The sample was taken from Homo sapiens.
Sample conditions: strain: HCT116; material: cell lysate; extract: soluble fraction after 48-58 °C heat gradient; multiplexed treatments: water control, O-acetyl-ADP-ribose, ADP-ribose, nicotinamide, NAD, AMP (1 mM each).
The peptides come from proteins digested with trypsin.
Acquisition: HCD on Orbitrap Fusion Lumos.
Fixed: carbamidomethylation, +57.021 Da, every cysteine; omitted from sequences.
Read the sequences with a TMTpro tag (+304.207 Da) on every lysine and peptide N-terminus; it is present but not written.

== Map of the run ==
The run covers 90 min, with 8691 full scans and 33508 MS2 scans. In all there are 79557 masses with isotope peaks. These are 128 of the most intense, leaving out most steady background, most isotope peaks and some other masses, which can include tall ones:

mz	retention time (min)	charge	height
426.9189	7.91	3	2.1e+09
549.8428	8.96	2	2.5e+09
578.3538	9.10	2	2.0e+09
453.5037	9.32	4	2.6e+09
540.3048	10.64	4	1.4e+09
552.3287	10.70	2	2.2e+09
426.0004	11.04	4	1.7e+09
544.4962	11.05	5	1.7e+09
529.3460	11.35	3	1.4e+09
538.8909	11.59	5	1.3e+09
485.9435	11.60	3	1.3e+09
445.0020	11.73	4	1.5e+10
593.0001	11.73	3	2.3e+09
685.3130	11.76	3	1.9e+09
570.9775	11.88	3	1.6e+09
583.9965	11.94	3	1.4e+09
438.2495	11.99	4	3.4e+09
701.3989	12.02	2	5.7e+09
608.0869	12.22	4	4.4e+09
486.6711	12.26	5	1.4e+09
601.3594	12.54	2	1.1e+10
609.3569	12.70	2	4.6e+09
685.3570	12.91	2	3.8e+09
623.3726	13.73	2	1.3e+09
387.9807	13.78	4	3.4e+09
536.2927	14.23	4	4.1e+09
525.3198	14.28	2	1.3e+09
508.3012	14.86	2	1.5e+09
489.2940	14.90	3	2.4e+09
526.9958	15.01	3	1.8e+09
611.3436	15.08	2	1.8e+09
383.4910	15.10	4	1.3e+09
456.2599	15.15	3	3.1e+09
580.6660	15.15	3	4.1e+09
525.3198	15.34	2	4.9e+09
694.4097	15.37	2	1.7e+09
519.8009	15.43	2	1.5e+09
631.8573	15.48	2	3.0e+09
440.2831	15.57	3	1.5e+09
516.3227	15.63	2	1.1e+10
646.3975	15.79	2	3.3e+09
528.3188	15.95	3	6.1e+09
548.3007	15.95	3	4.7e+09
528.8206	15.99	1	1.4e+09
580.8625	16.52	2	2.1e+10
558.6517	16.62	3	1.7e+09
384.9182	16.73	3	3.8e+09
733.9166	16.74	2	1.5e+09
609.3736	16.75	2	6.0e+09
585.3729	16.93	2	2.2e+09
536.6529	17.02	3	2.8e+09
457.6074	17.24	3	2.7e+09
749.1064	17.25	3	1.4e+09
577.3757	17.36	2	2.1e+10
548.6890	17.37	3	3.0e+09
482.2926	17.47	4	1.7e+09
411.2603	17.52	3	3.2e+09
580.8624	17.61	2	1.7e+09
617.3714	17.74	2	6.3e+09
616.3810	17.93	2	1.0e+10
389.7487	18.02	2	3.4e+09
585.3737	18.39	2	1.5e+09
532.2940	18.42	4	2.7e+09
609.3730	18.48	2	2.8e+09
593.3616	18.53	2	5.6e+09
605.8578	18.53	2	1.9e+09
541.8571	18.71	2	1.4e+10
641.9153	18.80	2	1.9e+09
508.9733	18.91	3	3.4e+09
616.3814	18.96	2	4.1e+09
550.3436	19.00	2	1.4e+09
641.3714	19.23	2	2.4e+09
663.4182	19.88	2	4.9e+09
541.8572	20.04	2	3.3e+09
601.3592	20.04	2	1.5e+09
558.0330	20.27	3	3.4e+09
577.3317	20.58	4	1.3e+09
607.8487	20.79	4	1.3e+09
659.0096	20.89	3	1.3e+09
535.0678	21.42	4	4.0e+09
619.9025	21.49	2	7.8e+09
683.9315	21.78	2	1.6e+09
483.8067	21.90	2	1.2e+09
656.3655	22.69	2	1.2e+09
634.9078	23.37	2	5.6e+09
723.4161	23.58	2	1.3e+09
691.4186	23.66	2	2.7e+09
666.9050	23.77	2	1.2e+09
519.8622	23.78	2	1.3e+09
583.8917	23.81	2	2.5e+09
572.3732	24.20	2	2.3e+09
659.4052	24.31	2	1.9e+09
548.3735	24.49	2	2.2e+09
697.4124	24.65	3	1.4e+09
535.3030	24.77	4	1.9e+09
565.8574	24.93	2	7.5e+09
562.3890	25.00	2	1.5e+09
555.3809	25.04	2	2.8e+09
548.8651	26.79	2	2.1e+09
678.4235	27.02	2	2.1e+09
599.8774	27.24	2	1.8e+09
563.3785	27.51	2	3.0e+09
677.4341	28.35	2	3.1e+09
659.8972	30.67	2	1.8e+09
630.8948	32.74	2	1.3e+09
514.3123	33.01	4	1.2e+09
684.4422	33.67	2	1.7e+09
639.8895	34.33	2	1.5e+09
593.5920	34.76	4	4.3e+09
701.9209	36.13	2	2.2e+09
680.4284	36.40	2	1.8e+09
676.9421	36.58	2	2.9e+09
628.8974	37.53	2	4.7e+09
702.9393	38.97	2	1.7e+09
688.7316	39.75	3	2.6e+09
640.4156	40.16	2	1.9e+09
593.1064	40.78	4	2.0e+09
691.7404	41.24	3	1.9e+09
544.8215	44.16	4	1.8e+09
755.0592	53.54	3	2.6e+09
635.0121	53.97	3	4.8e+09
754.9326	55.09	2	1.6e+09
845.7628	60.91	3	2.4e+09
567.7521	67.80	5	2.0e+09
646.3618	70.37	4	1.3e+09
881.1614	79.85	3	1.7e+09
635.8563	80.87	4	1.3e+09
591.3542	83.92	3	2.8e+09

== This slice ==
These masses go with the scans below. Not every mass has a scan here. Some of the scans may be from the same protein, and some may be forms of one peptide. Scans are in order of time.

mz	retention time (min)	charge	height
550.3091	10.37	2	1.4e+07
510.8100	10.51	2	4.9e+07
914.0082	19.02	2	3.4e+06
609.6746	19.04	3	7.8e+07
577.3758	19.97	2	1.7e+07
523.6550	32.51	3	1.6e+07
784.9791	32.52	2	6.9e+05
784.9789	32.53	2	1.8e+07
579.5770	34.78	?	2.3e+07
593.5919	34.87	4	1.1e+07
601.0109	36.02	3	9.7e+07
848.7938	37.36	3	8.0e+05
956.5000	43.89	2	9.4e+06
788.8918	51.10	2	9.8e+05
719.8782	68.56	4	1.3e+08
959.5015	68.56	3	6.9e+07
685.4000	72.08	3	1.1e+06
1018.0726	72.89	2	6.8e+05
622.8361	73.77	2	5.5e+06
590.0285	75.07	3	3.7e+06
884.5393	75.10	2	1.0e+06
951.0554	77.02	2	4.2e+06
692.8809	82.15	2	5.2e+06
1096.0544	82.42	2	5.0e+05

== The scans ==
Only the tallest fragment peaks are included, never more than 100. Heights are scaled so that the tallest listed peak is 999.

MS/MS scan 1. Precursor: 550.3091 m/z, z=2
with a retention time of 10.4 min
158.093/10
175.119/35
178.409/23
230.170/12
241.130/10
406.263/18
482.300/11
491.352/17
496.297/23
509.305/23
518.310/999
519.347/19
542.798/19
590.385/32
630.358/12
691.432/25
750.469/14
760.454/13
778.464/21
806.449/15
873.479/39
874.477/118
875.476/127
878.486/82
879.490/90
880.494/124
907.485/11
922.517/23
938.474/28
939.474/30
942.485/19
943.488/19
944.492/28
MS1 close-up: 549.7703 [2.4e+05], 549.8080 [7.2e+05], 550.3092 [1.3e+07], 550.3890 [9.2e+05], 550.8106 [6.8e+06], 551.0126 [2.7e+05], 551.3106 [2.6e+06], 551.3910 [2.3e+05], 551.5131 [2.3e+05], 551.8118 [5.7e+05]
Labelled peaks:
* 518.31 = p-CH4SO²⁺
* 175.12 = y1
* 590.39 = b3
* 691.43 = b4
* 778.46 = b5
* 519.35 = b2
* 406.26 = b1
* 491.35 = a2
* 750.47 = a5
* 760.45 = b5-H2O
* 630.36 = y6-CH4SO
* 907.49 = b6-H2O
* 158.09 = y1-NH3
Best match: TIATSM[Oxidation]R [probable, 90%]
Protein: Eukaryotic translation initiation factor 6 (EIF6, P56537)

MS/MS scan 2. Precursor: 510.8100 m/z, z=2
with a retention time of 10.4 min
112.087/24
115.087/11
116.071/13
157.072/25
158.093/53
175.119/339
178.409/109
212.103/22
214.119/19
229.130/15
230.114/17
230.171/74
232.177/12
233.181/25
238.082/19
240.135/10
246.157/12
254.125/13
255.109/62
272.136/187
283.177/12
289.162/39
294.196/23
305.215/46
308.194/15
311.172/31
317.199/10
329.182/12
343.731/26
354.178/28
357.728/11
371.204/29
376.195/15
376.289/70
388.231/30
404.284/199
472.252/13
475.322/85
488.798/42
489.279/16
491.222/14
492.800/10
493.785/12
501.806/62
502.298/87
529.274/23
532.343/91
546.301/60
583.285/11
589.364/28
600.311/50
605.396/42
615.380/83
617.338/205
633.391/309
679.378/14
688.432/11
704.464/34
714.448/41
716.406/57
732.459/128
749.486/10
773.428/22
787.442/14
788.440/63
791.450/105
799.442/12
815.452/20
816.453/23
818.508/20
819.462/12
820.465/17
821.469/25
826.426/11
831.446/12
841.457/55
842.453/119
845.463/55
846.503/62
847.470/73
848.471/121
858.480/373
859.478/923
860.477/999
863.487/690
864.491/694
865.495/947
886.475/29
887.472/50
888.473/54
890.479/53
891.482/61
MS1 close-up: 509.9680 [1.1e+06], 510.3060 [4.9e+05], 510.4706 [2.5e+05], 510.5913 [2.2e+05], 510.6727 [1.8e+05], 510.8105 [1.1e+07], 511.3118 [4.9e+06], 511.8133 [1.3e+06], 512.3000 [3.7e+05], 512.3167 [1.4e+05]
Labelled peaks:
* 175.12 = y1
* 633.39 = b4
* 617.34 = y6
* 404.28 = b1
* 272.14 = y2-NH3
* 732.46 = b5
* 532.34 = b3
* 502.30 = p-NH3²⁺
* 475.32 = b2
* 615.38 = b4-H2O
* 376.29 = a1
* 501.81 = p-H2O²⁺
* 846.50 = b6
* 546.30 = y5
* 158.09 = y1-NH3
* 600.31 = y6-NH3
* 305.22 = tag ion
* 605.40 = a4
* 714.45 = b5-H2O
* 289.16 = y2
* 704.46 = a5
* 388.23 = y3
* 371.20 = y3-NH3
* 112.09 = immonium R-NH3
* 529.27 = y5-NH3
* 212.10 = int(AGT-H2O)
* 818.51 = a6
* 230.11 = int(AGT)
* 489.28 = y4
* 472.25 = y4-NH3
* 329.18 = int(AGTV)
Best match: VAGTVNR [confident, 99%]
Protein: Eukaryotic translation initiation factor 6 (EIF6, P56537)

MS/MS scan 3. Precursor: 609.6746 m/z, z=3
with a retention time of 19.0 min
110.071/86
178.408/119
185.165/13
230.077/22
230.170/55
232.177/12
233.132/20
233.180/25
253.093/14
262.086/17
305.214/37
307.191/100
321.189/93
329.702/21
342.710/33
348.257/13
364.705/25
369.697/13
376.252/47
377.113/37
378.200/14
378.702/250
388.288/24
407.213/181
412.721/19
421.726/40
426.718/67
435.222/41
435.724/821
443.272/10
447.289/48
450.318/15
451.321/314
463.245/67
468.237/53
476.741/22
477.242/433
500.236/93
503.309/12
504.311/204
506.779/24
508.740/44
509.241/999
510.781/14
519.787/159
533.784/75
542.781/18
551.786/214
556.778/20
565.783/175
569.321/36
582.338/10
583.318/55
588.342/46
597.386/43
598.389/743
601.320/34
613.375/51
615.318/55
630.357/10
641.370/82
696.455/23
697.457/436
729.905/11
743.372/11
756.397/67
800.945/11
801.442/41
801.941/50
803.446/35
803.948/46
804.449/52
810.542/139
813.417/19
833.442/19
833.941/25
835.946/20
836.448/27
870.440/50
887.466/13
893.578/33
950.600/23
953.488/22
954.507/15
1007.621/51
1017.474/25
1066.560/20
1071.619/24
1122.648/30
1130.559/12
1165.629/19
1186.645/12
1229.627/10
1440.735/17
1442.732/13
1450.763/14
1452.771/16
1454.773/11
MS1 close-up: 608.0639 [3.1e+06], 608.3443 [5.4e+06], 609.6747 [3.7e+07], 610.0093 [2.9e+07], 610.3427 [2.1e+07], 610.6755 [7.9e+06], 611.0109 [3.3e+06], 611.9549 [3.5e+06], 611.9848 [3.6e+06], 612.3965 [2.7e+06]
Labelled peaks:
* 509.24 = b8²⁺
* 435.72 = b7²⁺
* 598.39 = y2
* 697.46 = y3
* 451.32 = y1
* 378.70 = b5²⁺
* 504.31 = b3
* 407.21 = b6²⁺
* 565.78 = b9²⁺
* 810.54 = y4
* 321.19 = b4²⁺
* 500.24 = b8-H2O²⁺
* 110.07 = immonium H
* 641.37 = b4
* 756.40 = b5
* 426.72 = b7-H2O²⁺
* 615.32 = b10²⁺
* 1007.62 = y7-CH4SO
* 613.38 = a4
* 870.44 = b7
* 447.29 = b2
* 376.25 = b1
* 588.34 = p-CH4SO³⁺
* 377.11 = int(DGGM[Oxidation])
* 305.21 = tag ion
* 893.58 = y5-CH4SO
* 1122.65 = y8-CH4SO
* 1017.47 = b8
* 1071.62 = y7
* 950.60 = y6-CH4SO
* 230.08 = int(DGG)
* 556.78 = b9-H2O²⁺
* 1066.56 = b9-CH4SO
* 1165.63 = b10-CH4SO
* 813.42 = b6
* 262.09 = int(GGM[Oxidation])
* 253.09 = int(HD)
* 348.26 = a1
* 369.70 = b5-H2O²⁺
* 1130.56 = b9
* 1186.65 = y8
* 1229.63 = b10
Best match: AAGHDGGM[Oxidation]IVFK [confident, 99%]
Protein: Coatomer subunit alpha (COPA, P53621)

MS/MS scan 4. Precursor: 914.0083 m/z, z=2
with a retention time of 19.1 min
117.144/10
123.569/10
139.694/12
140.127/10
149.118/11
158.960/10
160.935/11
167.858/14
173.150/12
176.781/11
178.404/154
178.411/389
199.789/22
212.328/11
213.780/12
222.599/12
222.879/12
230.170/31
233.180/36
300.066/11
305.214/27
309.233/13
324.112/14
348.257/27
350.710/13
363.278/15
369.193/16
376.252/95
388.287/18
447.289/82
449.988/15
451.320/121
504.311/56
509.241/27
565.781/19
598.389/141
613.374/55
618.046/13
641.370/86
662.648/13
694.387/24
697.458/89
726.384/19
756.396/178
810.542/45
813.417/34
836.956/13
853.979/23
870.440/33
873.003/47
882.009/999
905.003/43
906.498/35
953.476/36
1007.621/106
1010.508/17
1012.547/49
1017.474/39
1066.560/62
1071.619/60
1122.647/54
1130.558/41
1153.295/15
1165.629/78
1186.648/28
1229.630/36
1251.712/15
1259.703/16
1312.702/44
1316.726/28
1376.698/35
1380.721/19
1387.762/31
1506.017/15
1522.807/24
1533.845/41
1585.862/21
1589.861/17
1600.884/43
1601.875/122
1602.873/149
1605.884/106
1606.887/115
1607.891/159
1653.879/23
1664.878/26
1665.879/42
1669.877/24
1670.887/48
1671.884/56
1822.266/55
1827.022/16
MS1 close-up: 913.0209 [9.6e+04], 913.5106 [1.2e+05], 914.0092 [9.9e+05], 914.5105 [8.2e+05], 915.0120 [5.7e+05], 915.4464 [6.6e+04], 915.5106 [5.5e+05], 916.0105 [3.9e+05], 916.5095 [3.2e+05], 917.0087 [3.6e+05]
The same neutral mass as scan 3, in a different charge state and at about the same time. The peaks in common include scan 3's b9²⁺, b10, y1, y2, y3, y4, y7 and y8.
Labelled peaks:
* 882.01 = p-CH4SO²⁺
* 756.40 = b5
* 598.39 = y2
* 451.32 = y1
* 1007.62 = y7-CH4SO
* 376.25 = b1
* 697.46 = y3
* 641.37 = b4
* 447.29 = b2
* 1165.63 = b10-CH4SO
* 1066.56 = b9-CH4SO
* 1071.62 = y7
* 504.31 = b3
* 613.37 = a4
* 1122.65 = y8-CH4SO
* 810.54 = y4
* 1312.70 = b11-CH4SO
* 905.00 = p-H2O²⁺
* 1130.56 = b9
* 1017.47 = b8
* 1229.63 = b10
* 953.48 = b8-CH4SO
* 1376.70 = b11
* 813.42 = b6
* 870.44 = b7
* 1387.76 = y11-CH4SO
* 1186.65 = y8
* 1316.73 = y10-CH4SO
* 305.21 = tag ion
* 348.26 = a1
* 509.24 = b8²⁺
* 694.39 = y11-CH4SO²⁺
* 565.78 = b9²⁺
* 726.38 = y11²⁺
* 1380.72 = y10
* 1259.70 = y9-CH4SO
Best match: AAGHDGGM[Oxidation]IVFK [confident, 99%]
Protein: Coatomer subunit alpha (COPA, P53621)

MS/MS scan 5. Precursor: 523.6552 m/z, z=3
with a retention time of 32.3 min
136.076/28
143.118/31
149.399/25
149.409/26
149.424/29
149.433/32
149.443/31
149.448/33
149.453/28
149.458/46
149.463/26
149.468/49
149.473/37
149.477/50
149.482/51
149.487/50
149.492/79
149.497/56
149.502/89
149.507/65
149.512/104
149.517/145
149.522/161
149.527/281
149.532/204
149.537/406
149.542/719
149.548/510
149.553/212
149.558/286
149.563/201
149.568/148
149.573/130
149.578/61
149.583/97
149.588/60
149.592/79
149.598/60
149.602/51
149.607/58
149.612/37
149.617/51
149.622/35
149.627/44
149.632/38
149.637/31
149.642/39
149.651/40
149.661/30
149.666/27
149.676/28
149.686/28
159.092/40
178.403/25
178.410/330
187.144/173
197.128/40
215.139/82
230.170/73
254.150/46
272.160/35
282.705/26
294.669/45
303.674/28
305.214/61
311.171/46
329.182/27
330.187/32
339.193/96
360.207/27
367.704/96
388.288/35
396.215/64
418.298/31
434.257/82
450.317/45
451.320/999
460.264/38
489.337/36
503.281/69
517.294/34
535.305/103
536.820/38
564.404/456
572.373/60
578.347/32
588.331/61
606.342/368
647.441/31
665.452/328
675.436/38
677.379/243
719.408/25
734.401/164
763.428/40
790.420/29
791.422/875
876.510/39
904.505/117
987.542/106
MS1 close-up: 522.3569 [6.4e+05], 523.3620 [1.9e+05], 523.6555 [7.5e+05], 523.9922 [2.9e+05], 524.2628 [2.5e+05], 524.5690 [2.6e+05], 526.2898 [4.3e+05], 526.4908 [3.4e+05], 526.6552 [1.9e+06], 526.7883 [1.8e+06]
Labelled peaks:
* 451.32 = y1
* 791.42 = b6
* 564.40 = y2
* 606.34 = b3
* 665.45 = y3
* 677.38 = b4
* 734.40 = b5
* 904.51 = b7
* 987.54 = b8-H2O
* 535.31 = b2
* 434.26 = b1
* 588.33 = b3-H2O
* 305.21 = tag ion
* 254.15 = int(GLT-H2O)
* 763.43 = a6
* 876.51 = a7
* 272.16 = int(GLT)
* 517.29 = b2-H2O
* 578.35 = a3
* 647.44 = y3-H2O
* 329.18 = int(GGLT)
* 282.71 = y2²⁺
Best match: ETAAGGLTLK [confident, 99%]
Protein: Symplekin (SYMPK, Q92797)

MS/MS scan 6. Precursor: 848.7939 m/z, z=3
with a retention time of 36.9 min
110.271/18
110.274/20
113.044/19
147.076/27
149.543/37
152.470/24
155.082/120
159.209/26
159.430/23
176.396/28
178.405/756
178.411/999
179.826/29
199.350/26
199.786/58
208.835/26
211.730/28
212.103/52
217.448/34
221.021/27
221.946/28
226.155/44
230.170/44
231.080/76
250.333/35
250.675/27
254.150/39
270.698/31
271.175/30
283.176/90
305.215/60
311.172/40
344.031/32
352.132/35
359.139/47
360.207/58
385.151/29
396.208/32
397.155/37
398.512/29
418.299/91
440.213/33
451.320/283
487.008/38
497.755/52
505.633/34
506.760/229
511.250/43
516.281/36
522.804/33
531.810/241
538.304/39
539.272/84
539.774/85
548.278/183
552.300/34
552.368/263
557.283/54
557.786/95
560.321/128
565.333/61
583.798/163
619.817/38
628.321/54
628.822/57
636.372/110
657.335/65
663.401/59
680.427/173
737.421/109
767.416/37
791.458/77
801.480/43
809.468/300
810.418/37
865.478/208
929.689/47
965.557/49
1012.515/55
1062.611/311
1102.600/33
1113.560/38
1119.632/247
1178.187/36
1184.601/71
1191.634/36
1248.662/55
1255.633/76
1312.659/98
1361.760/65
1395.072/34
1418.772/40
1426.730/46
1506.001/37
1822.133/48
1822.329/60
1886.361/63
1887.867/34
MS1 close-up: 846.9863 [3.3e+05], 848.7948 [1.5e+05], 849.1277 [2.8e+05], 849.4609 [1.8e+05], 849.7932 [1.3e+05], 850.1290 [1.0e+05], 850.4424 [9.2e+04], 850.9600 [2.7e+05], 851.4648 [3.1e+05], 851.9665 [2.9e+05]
Labelled peaks:
* 1062.61 = y7
* 809.47 = y4
* 451.32 = y1
* 552.37 = y2
* 1119.63 = y8
* 531.81 = y7²⁺
* 865.48 = b5
* 680.43 = y3
* 560.32 = y8²⁺
* 636.37 = b3
* 737.42 = b4
* 1312.66 = b10
* 418.30 = b1
* 791.46 = y4-H2O
* 1255.63 = b9
* 1184.60 = b8
* 565.33 = b2
* 305.22 = tag ion
* 663.40 = y3-NH3
* 1248.66 = b10-CH4SO
* 1012.52 = b6
* 212.10 = int(GPG)
* 965.56 = y6
* 511.25 = int(PGVEQ)
* 801.48 = b5-CH4SO
* 1418.77 = b12-CH4SO
* 311.17 = int(GPGV)
* 254.15 = int(PGV)
* 1113.56 = b7
* 1191.63 = b9-CH4SO
* 522.80 = y7-H2O²⁺
* 1102.60 = y8-NH3
Best match: LM[Oxidation]ATQM[Oxidation]TAAGLGPGVEQTK [confident, 99%]
Protein: Symplekin (SYMPK, Q92797)

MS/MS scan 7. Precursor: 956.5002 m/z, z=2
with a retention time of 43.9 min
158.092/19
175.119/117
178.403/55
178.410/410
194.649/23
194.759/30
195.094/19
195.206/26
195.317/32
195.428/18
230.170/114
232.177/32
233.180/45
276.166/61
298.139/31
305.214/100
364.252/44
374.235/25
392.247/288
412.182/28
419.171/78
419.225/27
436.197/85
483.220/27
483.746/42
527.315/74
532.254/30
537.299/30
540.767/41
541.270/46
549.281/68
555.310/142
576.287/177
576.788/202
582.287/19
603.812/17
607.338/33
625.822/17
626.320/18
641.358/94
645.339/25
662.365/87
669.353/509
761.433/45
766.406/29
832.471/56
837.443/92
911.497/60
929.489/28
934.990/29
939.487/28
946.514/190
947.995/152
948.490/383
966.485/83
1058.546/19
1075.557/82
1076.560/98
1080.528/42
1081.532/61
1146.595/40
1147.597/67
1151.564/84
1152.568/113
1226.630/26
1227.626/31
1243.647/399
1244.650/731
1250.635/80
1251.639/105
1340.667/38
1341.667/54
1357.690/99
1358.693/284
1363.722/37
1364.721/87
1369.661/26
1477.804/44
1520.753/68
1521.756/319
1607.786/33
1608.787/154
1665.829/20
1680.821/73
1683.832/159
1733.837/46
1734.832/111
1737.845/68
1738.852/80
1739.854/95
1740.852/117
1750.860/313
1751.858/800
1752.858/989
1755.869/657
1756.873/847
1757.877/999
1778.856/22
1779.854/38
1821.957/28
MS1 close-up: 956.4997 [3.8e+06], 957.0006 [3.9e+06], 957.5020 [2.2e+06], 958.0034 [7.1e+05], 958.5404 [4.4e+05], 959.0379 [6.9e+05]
Labelled peaks:
* 669.35 = b3
* 1243.65 = y11
* 392.25 = b1
* 946.51 = y8
* 948.00 = p-NH3²⁺
* 555.31 = b2
* 175.12 = y1
* 1152.57 = b8 13C
* 1251.64 = b9 13C
* 305.21 = tag ion
* 1357.69 = y12
* 1076.56 = y9 13C
* 641.36 = a3
* 837.44 = b5
* 662.37 = y5
* 436.20 = y3
* 1151.56 = b8
* 966.49 = b6
* 1075.56 = y9
* 1250.64 = b9
* 419.17 = y3-NH3
* 527.32 = a2
* 549.28 = y4
* 1520.75 = y13
* 276.17 = y2
* 832.47 = y7
* 1341.67 = y12-NH3 13C
* 761.43 = y6
* 364.25 = a1
* 1080.53 = b7
* 1146.60 = y10
* 1340.67 = y12-NH3
* 1363.72 = b10
* 1227.63 = y11-NH3 13C
* 298.14 = int(PAE)
* 532.25 = y4-NH3
* 537.30 = b2-H2O
* 766.41 = b4
* 412.18 = int(NPAE)
* 929.49 = y8-NH3
* 483.22 = int(PAENA)
* 1226.63 = y11-NH3
* 645.34 = y5-NH3
* 158.09 = y1-NH3
* 582.29 = int(PAENAV)
Best match: SYNPAENAVLLCTR [confident, 99%]
Protein: Coatomer subunit alpha (COPA, P53621)

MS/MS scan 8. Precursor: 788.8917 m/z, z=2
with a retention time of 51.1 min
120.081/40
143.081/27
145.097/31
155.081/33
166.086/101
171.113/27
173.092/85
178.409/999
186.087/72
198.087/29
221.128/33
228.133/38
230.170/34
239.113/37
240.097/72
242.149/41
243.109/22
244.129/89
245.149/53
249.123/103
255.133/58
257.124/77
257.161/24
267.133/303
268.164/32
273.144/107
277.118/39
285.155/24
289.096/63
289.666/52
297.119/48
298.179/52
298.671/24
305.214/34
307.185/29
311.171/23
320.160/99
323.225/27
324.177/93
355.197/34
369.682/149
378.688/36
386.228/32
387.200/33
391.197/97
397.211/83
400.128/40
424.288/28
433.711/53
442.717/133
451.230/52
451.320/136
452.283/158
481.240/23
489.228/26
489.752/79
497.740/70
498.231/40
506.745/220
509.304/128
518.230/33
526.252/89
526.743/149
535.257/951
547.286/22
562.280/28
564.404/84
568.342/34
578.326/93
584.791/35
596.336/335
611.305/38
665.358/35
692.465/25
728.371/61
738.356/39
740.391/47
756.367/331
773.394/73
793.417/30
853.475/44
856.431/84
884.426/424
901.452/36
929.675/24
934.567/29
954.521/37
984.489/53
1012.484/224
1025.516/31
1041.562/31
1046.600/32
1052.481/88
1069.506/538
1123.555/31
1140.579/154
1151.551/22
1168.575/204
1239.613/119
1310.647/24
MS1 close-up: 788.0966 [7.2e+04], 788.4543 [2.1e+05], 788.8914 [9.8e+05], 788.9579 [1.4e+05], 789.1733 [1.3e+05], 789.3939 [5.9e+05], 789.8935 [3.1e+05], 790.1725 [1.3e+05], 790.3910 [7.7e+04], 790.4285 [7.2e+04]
Labelled peaks:
* 1069.51 = b7
* 884.43 = b5
* 596.34 = b3
* 756.37 = b4
* 267.13 = y2
* 1012.48 = b6
* 1168.58 = b8
* 452.28 = b1
* 1140.58 = a8
* 509.30 = b2
* 1239.61 = b9
* 249.12 = y2-H2O
* 166.09 = y1
* 320.16 = y3-H2O
* 391.20 = y4-H2O
* 578.33 = b3-H2O
* 244.13 = int(AAT)
* 1052.48 = b7-NH3
* 856.43 = a5
* 728.37 = a4
* 984.49 = a6
* 242.15 = int(VAA)
* 120.08 = immonium F
* 738.36 = b4-H2O
* 228.13 = int(GVA)
* 305.21 = tag ion
* 568.34 = a3
* 424.29 = a1
* 1310.65 = b10
* 285.16 = int(QGV)
* 547.29 = y6-H2O
* 1151.55 = b8-NH3
Best match: FGSCQQGVAATF [confident, 99%]
Protein: Integrin alpha-6 (ITGA6, P23229)

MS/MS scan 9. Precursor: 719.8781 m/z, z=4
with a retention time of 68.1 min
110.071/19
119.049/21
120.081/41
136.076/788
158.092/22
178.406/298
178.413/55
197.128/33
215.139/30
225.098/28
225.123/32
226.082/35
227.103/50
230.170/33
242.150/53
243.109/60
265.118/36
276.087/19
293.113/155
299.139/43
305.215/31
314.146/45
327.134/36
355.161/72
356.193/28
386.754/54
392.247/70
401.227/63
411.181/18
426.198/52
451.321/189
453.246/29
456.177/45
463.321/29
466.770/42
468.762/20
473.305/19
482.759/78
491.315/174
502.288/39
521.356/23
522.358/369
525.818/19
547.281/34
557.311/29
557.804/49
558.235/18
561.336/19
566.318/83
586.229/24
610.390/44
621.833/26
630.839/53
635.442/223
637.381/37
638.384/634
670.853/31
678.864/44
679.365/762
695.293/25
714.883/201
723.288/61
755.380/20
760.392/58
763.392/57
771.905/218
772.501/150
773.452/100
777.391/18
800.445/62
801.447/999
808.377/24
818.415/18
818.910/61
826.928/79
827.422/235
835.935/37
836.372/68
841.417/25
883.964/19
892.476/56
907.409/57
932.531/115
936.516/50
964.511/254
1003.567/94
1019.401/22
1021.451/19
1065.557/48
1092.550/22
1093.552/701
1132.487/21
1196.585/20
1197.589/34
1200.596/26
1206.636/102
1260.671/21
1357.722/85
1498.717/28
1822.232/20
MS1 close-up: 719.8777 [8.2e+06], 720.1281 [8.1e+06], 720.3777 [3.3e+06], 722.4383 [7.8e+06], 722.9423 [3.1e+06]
Labelled peaks:
* 801.45 = b4
* 136.08 = immonium Y
* 679.37 = y9²⁺
* 1093.55 = b6
* 638.38 = b3
* 522.36 = y2
* 964.51 = b5
* 827.42 = y12-NH3²⁺
* 635.44 = y3
* 771.91 = y11²⁺
* 714.88 = y10²⁺
* 451.32 = y1
* 491.32 = b2
* 293.11 = int(YE)
* 772.50 = y4
* 932.53 = y5
* 1206.64 = b7
* 773.45 = a4
* 1003.57 = y6
* 1357.72 = y9
* 566.32 = y7²⁺
* 826.93 = y12-H2O²⁺
* 355.16 = int(PEQ)
* 392.25 = b1
* 723.29 = int(PEQACH)
* 243.11 = int(QN)
* 763.39 = y11-NH3²⁺
* 892.48 = y13²⁺
* 386.75 = y4²⁺
* 242.15 = int(IQ)
* 630.84 = y8²⁺
* 426.20 = int(APEQ)
* 227.10 = int(PE)
* 936.52 = a5
* 557.80 = y7-NH3²⁺
* 1065.56 = a6
* 314.15 = int(QNA)
* 456.18 = int(YYE)
* 610.39 = a3
* 299.14 = int(YY-CO)
* 466.77 = y5²⁺
* 120.08 = immonium F
* 502.29 = y6²⁺
* 835.94 = y12²⁺
* 265.12 = int(YE-CO)
* 327.13 = int(YY)
* 305.22 = tag ion
* 670.85 = y9-NH3²⁺
* 453.25 = y9³⁺
* 463.32 = a2
* 356.19 = int(IQN)
* 621.83 = y8-H2O²⁺
* 586.23 = int(PEQAC)
* 1260.67 = y8
* 110.07 = immonium H
* 473.31 = b2-H2O
* 883.96 = y13-NH3²⁺
* 411.18 = int(CHL)
Best match: SVFYYEIQNAPEQACHLAK [confident, 99%]
Protein: 14-3-3 protein gamma (YWHAG, P61981)

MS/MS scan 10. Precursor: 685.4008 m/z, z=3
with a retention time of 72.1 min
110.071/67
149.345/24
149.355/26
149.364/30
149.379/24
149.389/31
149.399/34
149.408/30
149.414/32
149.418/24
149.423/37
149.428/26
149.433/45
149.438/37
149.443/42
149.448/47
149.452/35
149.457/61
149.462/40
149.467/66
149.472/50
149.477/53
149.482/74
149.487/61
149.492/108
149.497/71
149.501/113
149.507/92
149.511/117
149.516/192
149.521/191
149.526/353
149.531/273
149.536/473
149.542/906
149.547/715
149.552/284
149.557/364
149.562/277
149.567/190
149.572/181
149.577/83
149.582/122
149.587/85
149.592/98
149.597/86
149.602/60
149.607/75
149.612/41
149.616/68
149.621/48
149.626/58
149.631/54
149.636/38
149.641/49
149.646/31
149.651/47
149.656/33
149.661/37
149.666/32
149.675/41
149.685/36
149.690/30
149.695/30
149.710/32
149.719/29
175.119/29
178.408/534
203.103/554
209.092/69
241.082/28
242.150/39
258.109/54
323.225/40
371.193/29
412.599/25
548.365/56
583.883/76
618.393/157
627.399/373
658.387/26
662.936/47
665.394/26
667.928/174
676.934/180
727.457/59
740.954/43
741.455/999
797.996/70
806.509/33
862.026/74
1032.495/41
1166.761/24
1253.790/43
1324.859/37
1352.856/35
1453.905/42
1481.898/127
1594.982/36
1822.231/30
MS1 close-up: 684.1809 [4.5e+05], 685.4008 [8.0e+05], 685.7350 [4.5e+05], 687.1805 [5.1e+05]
Labelled peaks:
* 741.46 = b11²⁺
* 203.10 = y2
* 627.40 = b9²⁺
* 676.93 = b10²⁺
* 667.93 = b10-H2O²⁺
* 618.39 = b9-H2O²⁺
* 1481.90 = b11
* 583.88 = b8²⁺
* 862.03 = b13²⁺
* 798.00 = b12²⁺
* 548.37 = b7²⁺
* 1253.79 = b9
* 1453.91 = a11
* 1324.86 = a10
* 1594.98 = b12
* 1352.86 = b10
* 371.19 = int(EIQ)
* 1166.76 = b8
Best match: LRPIPITASVEIQEPS [confident, 98%]
Protein: Integrin alpha-6 (ITGA6, P23229)

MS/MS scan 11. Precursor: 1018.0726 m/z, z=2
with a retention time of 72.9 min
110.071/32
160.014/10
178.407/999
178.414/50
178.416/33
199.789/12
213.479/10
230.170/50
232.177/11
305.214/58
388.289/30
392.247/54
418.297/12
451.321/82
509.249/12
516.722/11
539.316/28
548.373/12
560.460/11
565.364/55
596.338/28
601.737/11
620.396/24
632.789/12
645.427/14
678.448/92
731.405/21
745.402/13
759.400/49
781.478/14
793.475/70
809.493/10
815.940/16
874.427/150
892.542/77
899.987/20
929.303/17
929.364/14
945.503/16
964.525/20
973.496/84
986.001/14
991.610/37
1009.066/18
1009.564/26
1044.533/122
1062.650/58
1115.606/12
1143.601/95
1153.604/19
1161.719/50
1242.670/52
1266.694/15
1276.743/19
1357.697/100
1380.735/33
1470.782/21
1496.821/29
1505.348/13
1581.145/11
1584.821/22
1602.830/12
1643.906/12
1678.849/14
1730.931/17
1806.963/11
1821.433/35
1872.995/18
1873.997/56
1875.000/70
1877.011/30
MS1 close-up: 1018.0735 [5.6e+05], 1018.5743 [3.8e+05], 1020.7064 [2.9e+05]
Labelled peaks:
* 874.43 = b5
* 1044.53 = b7
* 1357.70 = b10
* 1143.60 = b8
* 678.45 = y3
* 973.50 = b6
* 451.32 = y1
* 892.54 = y5
* 793.48 = y4
* 305.21 = tag ion
* 1062.65 = y7
* 565.36 = y2
* 392.25 = b1
* 1242.67 = b9
* 1161.72 = y8
* 759.40 = b4
* 991.61 = y6
* 1496.82 = y11
* 596.34 = b3
* 539.32 = b2
* 1009.56 = p-NH3²⁺
* 1584.82 = b12
* 731.41 = a4
* 1470.78 = b11
* 1276.74 = y9
* 1009.07 = p-H2O²⁺
* 945.50 = a6
* 1115.61 = a8
* 1643.91 = y12
Best match: SFGYDVAVVDLNK [confident, 99%]
Protein: Integrin alpha-6 (ITGA6, P23229)

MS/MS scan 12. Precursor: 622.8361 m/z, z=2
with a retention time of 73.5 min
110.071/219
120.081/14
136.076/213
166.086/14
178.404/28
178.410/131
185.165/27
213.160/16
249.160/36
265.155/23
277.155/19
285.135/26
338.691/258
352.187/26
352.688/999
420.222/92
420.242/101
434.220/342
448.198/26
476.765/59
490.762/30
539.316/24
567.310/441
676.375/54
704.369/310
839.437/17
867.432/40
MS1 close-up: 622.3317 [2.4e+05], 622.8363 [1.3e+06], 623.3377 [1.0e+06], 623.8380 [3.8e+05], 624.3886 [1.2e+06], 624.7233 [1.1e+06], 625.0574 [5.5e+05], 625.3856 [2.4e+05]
Labelled peaks:
* 567.31 = b2
* 434.22 = b4²⁺
* 704.37 = b3
* 110.07 = immonium H
* 136.08 = immonium Y
* 420.24 = b1
* 676.38 = a3
* 867.43 = b4
* 249.16 = int(YI-CO)
* 490.76 = b5²⁺
* 185.17 = int(IV-CO)
* 285.14 = int(FH)
* 448.20 = int(FHY)
* 539.32 = a2
* 265.16 = y2
* 277.16 = int(YI)
* 839.44 = a4
* 213.16 = int(IV)
* 120.08 = immonium F
* 166.09 = y1
Best match: DFHYIVF [confident, 99%]
Protein: Integrin alpha-6 (ITGA6, P23229)

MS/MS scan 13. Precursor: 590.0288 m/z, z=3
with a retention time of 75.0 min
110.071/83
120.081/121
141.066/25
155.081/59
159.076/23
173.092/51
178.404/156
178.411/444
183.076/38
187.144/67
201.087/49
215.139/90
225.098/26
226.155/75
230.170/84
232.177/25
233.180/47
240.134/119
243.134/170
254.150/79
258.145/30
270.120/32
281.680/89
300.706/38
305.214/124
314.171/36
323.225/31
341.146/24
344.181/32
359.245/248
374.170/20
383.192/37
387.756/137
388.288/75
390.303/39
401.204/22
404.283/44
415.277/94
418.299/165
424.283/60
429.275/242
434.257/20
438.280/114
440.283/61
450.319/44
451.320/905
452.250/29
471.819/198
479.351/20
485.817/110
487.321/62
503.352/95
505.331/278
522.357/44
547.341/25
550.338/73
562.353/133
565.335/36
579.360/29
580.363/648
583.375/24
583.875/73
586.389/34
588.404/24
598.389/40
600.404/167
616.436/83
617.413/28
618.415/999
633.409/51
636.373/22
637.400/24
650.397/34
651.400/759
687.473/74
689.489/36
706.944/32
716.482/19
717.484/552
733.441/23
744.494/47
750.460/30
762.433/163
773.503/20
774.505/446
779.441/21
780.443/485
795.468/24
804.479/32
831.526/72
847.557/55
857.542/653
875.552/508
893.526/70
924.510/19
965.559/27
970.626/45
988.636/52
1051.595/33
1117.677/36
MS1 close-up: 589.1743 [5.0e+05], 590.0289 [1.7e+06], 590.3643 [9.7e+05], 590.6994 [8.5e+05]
Labelled peaks:
* 618.42 = b3
* 451.32 = y1
* 651.40 = y3
* 857.54 = b6-H2O
* 580.36 = y2
* 717.48 = b4
* 875.55 = b6
* 780.44 = y4
* 774.51 = b5
* 505.33 = b2
* 243.13 = int(LE)
* 600.40 = b3-H2O
* 418.30 = b1
* 762.43 = y4-H2O
* 562.35 = y2-H2O
* 305.21 = tag ion
* 240.13 = int(VGT-H2O)
* 215.14 = int(TL)
* 281.68 = y2-H2O²⁺
* 893.53 = y5
* 187.14 = int(TL-CO)
* 487.32 = b2-H2O
* 847.56 = a6
* 988.64 = b7
* 173.09 = int(EA-CO)
* 201.09 = int(EA)
* 970.63 = b7-H2O
* 390.30 = a1
* 183.08 = int(EA-H2O)
* 314.17 = int(LEA)
* 689.49 = a4
* 1117.68 = b8
* 1051.60 = y7
* 344.18 = int(TLE)
* 258.15 = int(VGT)
* 141.07 = int(GT-H2O)
* 159.08 = int(GT)
* 401.20 = int(GTLE)
Best match: ISIVGTLEAEK [confident, 99%]
Protein: Integrin alpha-6 (ITGA6, P23229)

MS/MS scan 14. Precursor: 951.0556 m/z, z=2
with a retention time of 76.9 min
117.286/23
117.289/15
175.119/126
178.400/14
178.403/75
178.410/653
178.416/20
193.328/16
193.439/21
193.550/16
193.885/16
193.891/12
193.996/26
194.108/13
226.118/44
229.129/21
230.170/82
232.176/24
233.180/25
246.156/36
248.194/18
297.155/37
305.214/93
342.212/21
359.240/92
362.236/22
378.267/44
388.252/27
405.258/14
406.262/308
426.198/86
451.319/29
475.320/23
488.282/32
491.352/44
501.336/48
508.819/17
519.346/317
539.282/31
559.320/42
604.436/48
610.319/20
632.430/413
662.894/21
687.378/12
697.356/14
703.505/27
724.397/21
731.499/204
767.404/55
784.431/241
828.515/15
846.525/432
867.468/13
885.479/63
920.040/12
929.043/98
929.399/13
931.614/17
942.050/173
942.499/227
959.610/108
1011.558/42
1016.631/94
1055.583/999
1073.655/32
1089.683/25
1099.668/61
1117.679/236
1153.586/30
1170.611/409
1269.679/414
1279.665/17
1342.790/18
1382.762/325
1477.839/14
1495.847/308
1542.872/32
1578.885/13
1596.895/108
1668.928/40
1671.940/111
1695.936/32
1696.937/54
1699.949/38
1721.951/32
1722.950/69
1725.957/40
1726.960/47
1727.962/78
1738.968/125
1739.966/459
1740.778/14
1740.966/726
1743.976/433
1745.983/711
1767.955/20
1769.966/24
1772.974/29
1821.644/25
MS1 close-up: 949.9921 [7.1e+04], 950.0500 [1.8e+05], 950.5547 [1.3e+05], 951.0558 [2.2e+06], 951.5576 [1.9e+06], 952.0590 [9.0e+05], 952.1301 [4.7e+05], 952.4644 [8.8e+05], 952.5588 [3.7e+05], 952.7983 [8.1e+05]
Labelled peaks:
* 1055.58 = y10
* 846.53 = b5
* 1269.68 = y12
* 632.43 = b3
* 1170.61 = y11
* 1382.76 = y13
* 519.35 = b2
* 1495.85 = y14
* 406.26 = b1
* 784.43 = y7
* 1117.68 = b8
* 942.50 = y9
* 731.50 = b4
* 942.05 = p-H2O²⁺
* 175.12 = y1
* 959.61 = b6
* 1016.63 = b7
* 305.21 = tag ion
* 359.24 = y3
* 426.20 = int(PQAE)
* 885.48 = y8
* 1099.67 = b8-H2O
* 767.40 = y7-NH3
* 604.44 = a3
* 501.34 = b2-H2O
* 378.27 = a1
* 491.35 = a2
* 226.12 = int(PQ)
* 559.32 = y5
* 297.16 = int(PQA)
* 246.16 = y2
* 488.28 = y4
* 1542.87 = b12
* 539.28 = int(PQAEI)
* 1153.59 = y11-NH3
* 703.51 = a4
* 1089.68 = a8
* 342.21 = y3-NH3
* 229.13 = y2-NH3
* 610.32 = int(PQAEIA)
* 1342.79 = b10
* 931.61 = a6
* 828.52 = b5-H2O
* 1477.84 = y14-H2O
* 867.47 = y8-H2O
* 687.38 = y6
Best match: TLLVDLGTPQAEIAR [confident, 99%]
Protein: Symplekin (SYMPK, Q92797)

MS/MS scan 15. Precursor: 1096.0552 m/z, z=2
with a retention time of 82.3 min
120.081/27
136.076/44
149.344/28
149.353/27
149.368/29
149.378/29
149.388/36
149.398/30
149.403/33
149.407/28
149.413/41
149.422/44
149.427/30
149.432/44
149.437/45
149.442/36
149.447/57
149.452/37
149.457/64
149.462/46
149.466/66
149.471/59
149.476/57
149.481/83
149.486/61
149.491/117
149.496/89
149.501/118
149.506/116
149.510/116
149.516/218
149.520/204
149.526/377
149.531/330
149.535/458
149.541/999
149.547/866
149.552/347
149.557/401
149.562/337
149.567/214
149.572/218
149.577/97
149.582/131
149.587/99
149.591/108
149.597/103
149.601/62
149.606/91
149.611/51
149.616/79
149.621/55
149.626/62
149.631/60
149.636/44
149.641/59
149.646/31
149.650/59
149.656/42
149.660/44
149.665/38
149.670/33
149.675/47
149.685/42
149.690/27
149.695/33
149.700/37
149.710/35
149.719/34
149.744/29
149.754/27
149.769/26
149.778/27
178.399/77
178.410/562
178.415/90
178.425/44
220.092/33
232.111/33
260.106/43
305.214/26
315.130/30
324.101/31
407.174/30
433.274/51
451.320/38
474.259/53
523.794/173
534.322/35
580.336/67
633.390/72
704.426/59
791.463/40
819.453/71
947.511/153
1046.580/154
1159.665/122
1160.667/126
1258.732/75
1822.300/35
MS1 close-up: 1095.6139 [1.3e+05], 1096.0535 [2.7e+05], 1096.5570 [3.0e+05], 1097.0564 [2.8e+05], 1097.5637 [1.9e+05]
Labelled peaks:
* 1046.58 = b7
* 947.51 = b6
* 1160.67 = b8 13C
* 1159.67 = b8
* 1258.73 = b9
* 633.39 = b3
* 819.45 = b5
* 704.43 = b4
* 433.27 = b1
* 136.08 = immonium Y
* 791.46 = a5
* 534.32 = b2
* 220.09 = y2
* 120.08 = immonium F
* 305.21 = tag ion
Best match: QTVADQVLVGSYCVFSN [probable, 90%]
Protein: Eukaryotic translation initiation factor 6 (EIF6, P56537)

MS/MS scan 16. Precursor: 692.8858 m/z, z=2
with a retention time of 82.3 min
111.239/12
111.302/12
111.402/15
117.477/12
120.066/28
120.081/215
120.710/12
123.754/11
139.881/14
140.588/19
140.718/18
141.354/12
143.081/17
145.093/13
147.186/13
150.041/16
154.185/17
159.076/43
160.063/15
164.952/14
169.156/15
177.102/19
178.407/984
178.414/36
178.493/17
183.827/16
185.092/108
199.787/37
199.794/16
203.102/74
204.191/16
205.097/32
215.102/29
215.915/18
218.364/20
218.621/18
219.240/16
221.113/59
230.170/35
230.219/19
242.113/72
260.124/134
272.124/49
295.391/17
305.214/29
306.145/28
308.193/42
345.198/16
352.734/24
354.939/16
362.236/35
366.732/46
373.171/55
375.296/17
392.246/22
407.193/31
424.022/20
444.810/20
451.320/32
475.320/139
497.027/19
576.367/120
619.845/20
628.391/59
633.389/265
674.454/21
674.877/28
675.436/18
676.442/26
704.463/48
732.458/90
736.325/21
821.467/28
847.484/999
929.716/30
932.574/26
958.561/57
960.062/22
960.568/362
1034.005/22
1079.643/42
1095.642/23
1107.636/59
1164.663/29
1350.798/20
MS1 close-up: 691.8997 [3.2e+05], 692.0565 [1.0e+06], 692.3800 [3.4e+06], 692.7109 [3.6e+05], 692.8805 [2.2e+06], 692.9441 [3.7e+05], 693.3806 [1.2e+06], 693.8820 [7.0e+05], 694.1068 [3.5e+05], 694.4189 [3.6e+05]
Labelled peaks:
* 847.48 = b6
* 960.57 = b7
* 633.39 = b4
* 120.08 = immonium F
* 475.32 = b2
* 260.12 = y3-H2O
* 576.37 = b3
* 732.46 = b5
* 203.10 = y2-H2O
* 1107.64 = b8
* 221.11 = y2
* 373.17 = int(TGVD)
* 272.12 = int(GVD)
* 704.46 = a5
* 159.08 = int(TG)
* 1079.64 = a8
* 362.24 = b1
* 205.10 = int(FG)
* 407.19 = y4-H2O
* 215.10 = int(VD)
* 305.21 = tag ion
* 1164.66 = b9
* 120.07 = y1
* 306.15 = int(FGT)
* 932.57 = a7
* 177.10 = int(FG-CO)
Best match: GITGVDLFGTT [confident, 99%]
Protein: Coatomer subunit alpha (COPA, P53621)

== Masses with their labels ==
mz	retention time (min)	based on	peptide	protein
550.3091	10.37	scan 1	TIATSM[Oxidation]R	EIF6
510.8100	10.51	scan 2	VAGTVNR	EIF6
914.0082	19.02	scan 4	AAGHDGGM[Oxidation]IVFK	COPA
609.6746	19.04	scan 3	AAGHDGGM[Oxidation]IVFK	COPA
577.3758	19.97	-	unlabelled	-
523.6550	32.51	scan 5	ETAAGGLTLK	SYMPK
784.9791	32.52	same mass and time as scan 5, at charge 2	ETAAGGLTLK	SYMPK
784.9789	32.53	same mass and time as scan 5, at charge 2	ETAAGGLTLK	SYMPK
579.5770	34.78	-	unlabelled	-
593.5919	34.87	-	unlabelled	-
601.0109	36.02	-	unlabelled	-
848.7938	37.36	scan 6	LM[Oxidation]ATQM[Oxidation]TAAGLGPGVEQTK	SYMPK
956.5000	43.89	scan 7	SYNPAENAVLLCTR	COPA
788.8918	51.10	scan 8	FGSCQQGVAATF	ITGA6
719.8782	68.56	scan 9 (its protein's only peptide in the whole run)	SVFYYEIQNAPEQACHLAK	YWHAG (rests on one peptide)
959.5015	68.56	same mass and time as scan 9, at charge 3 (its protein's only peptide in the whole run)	SVFYYEIQNAPEQACHLAK	YWHAG (rests on one peptide)
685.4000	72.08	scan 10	LRPIPITASVEIQEPS	ITGA6
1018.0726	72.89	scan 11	SFGYDVAVVDLNK	ITGA6
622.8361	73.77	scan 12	DFHYIVF	ITGA6
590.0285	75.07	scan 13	ISIVGTLEAEK	ITGA6
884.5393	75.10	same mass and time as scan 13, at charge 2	ISIVGTLEAEK	ITGA6
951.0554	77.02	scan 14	TLLVDLGTPQAEIAR	SYMPK
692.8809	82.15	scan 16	GITGVDLFGTT	COPA
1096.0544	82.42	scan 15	QTVADQVLVGSYCVFSN	EIF6

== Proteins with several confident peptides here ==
- Scans 1, 2 and 15: 3 peptides of Eukaryotic translation initiation factor 6 (EIF6, P56537). These scans cover residues 140-156, 182-188 and 231-237 of its 245 residues.
- Scans 3, 4, 7 and 16: 3 peptides of Coatomer subunit alpha (COPA, P53621). These scans cover residues 183-193, 307-318 and 369-382 of its 1224 residues.
- Scans 5, 6 and 14: 3 peptides of Symplekin (SYMPK, Q92797). These scans cover residues 323-337, 452-470 and 1230-1239 of its 1274 residues.
- Scans 8, 10, 11, 12 and 13: 5 peptides of Integrin alpha-6 (ITGA6, P23229). These scans cover residues 185-196, 199-205, 354-366, 555-565 and 616-631 of its 1130 residues.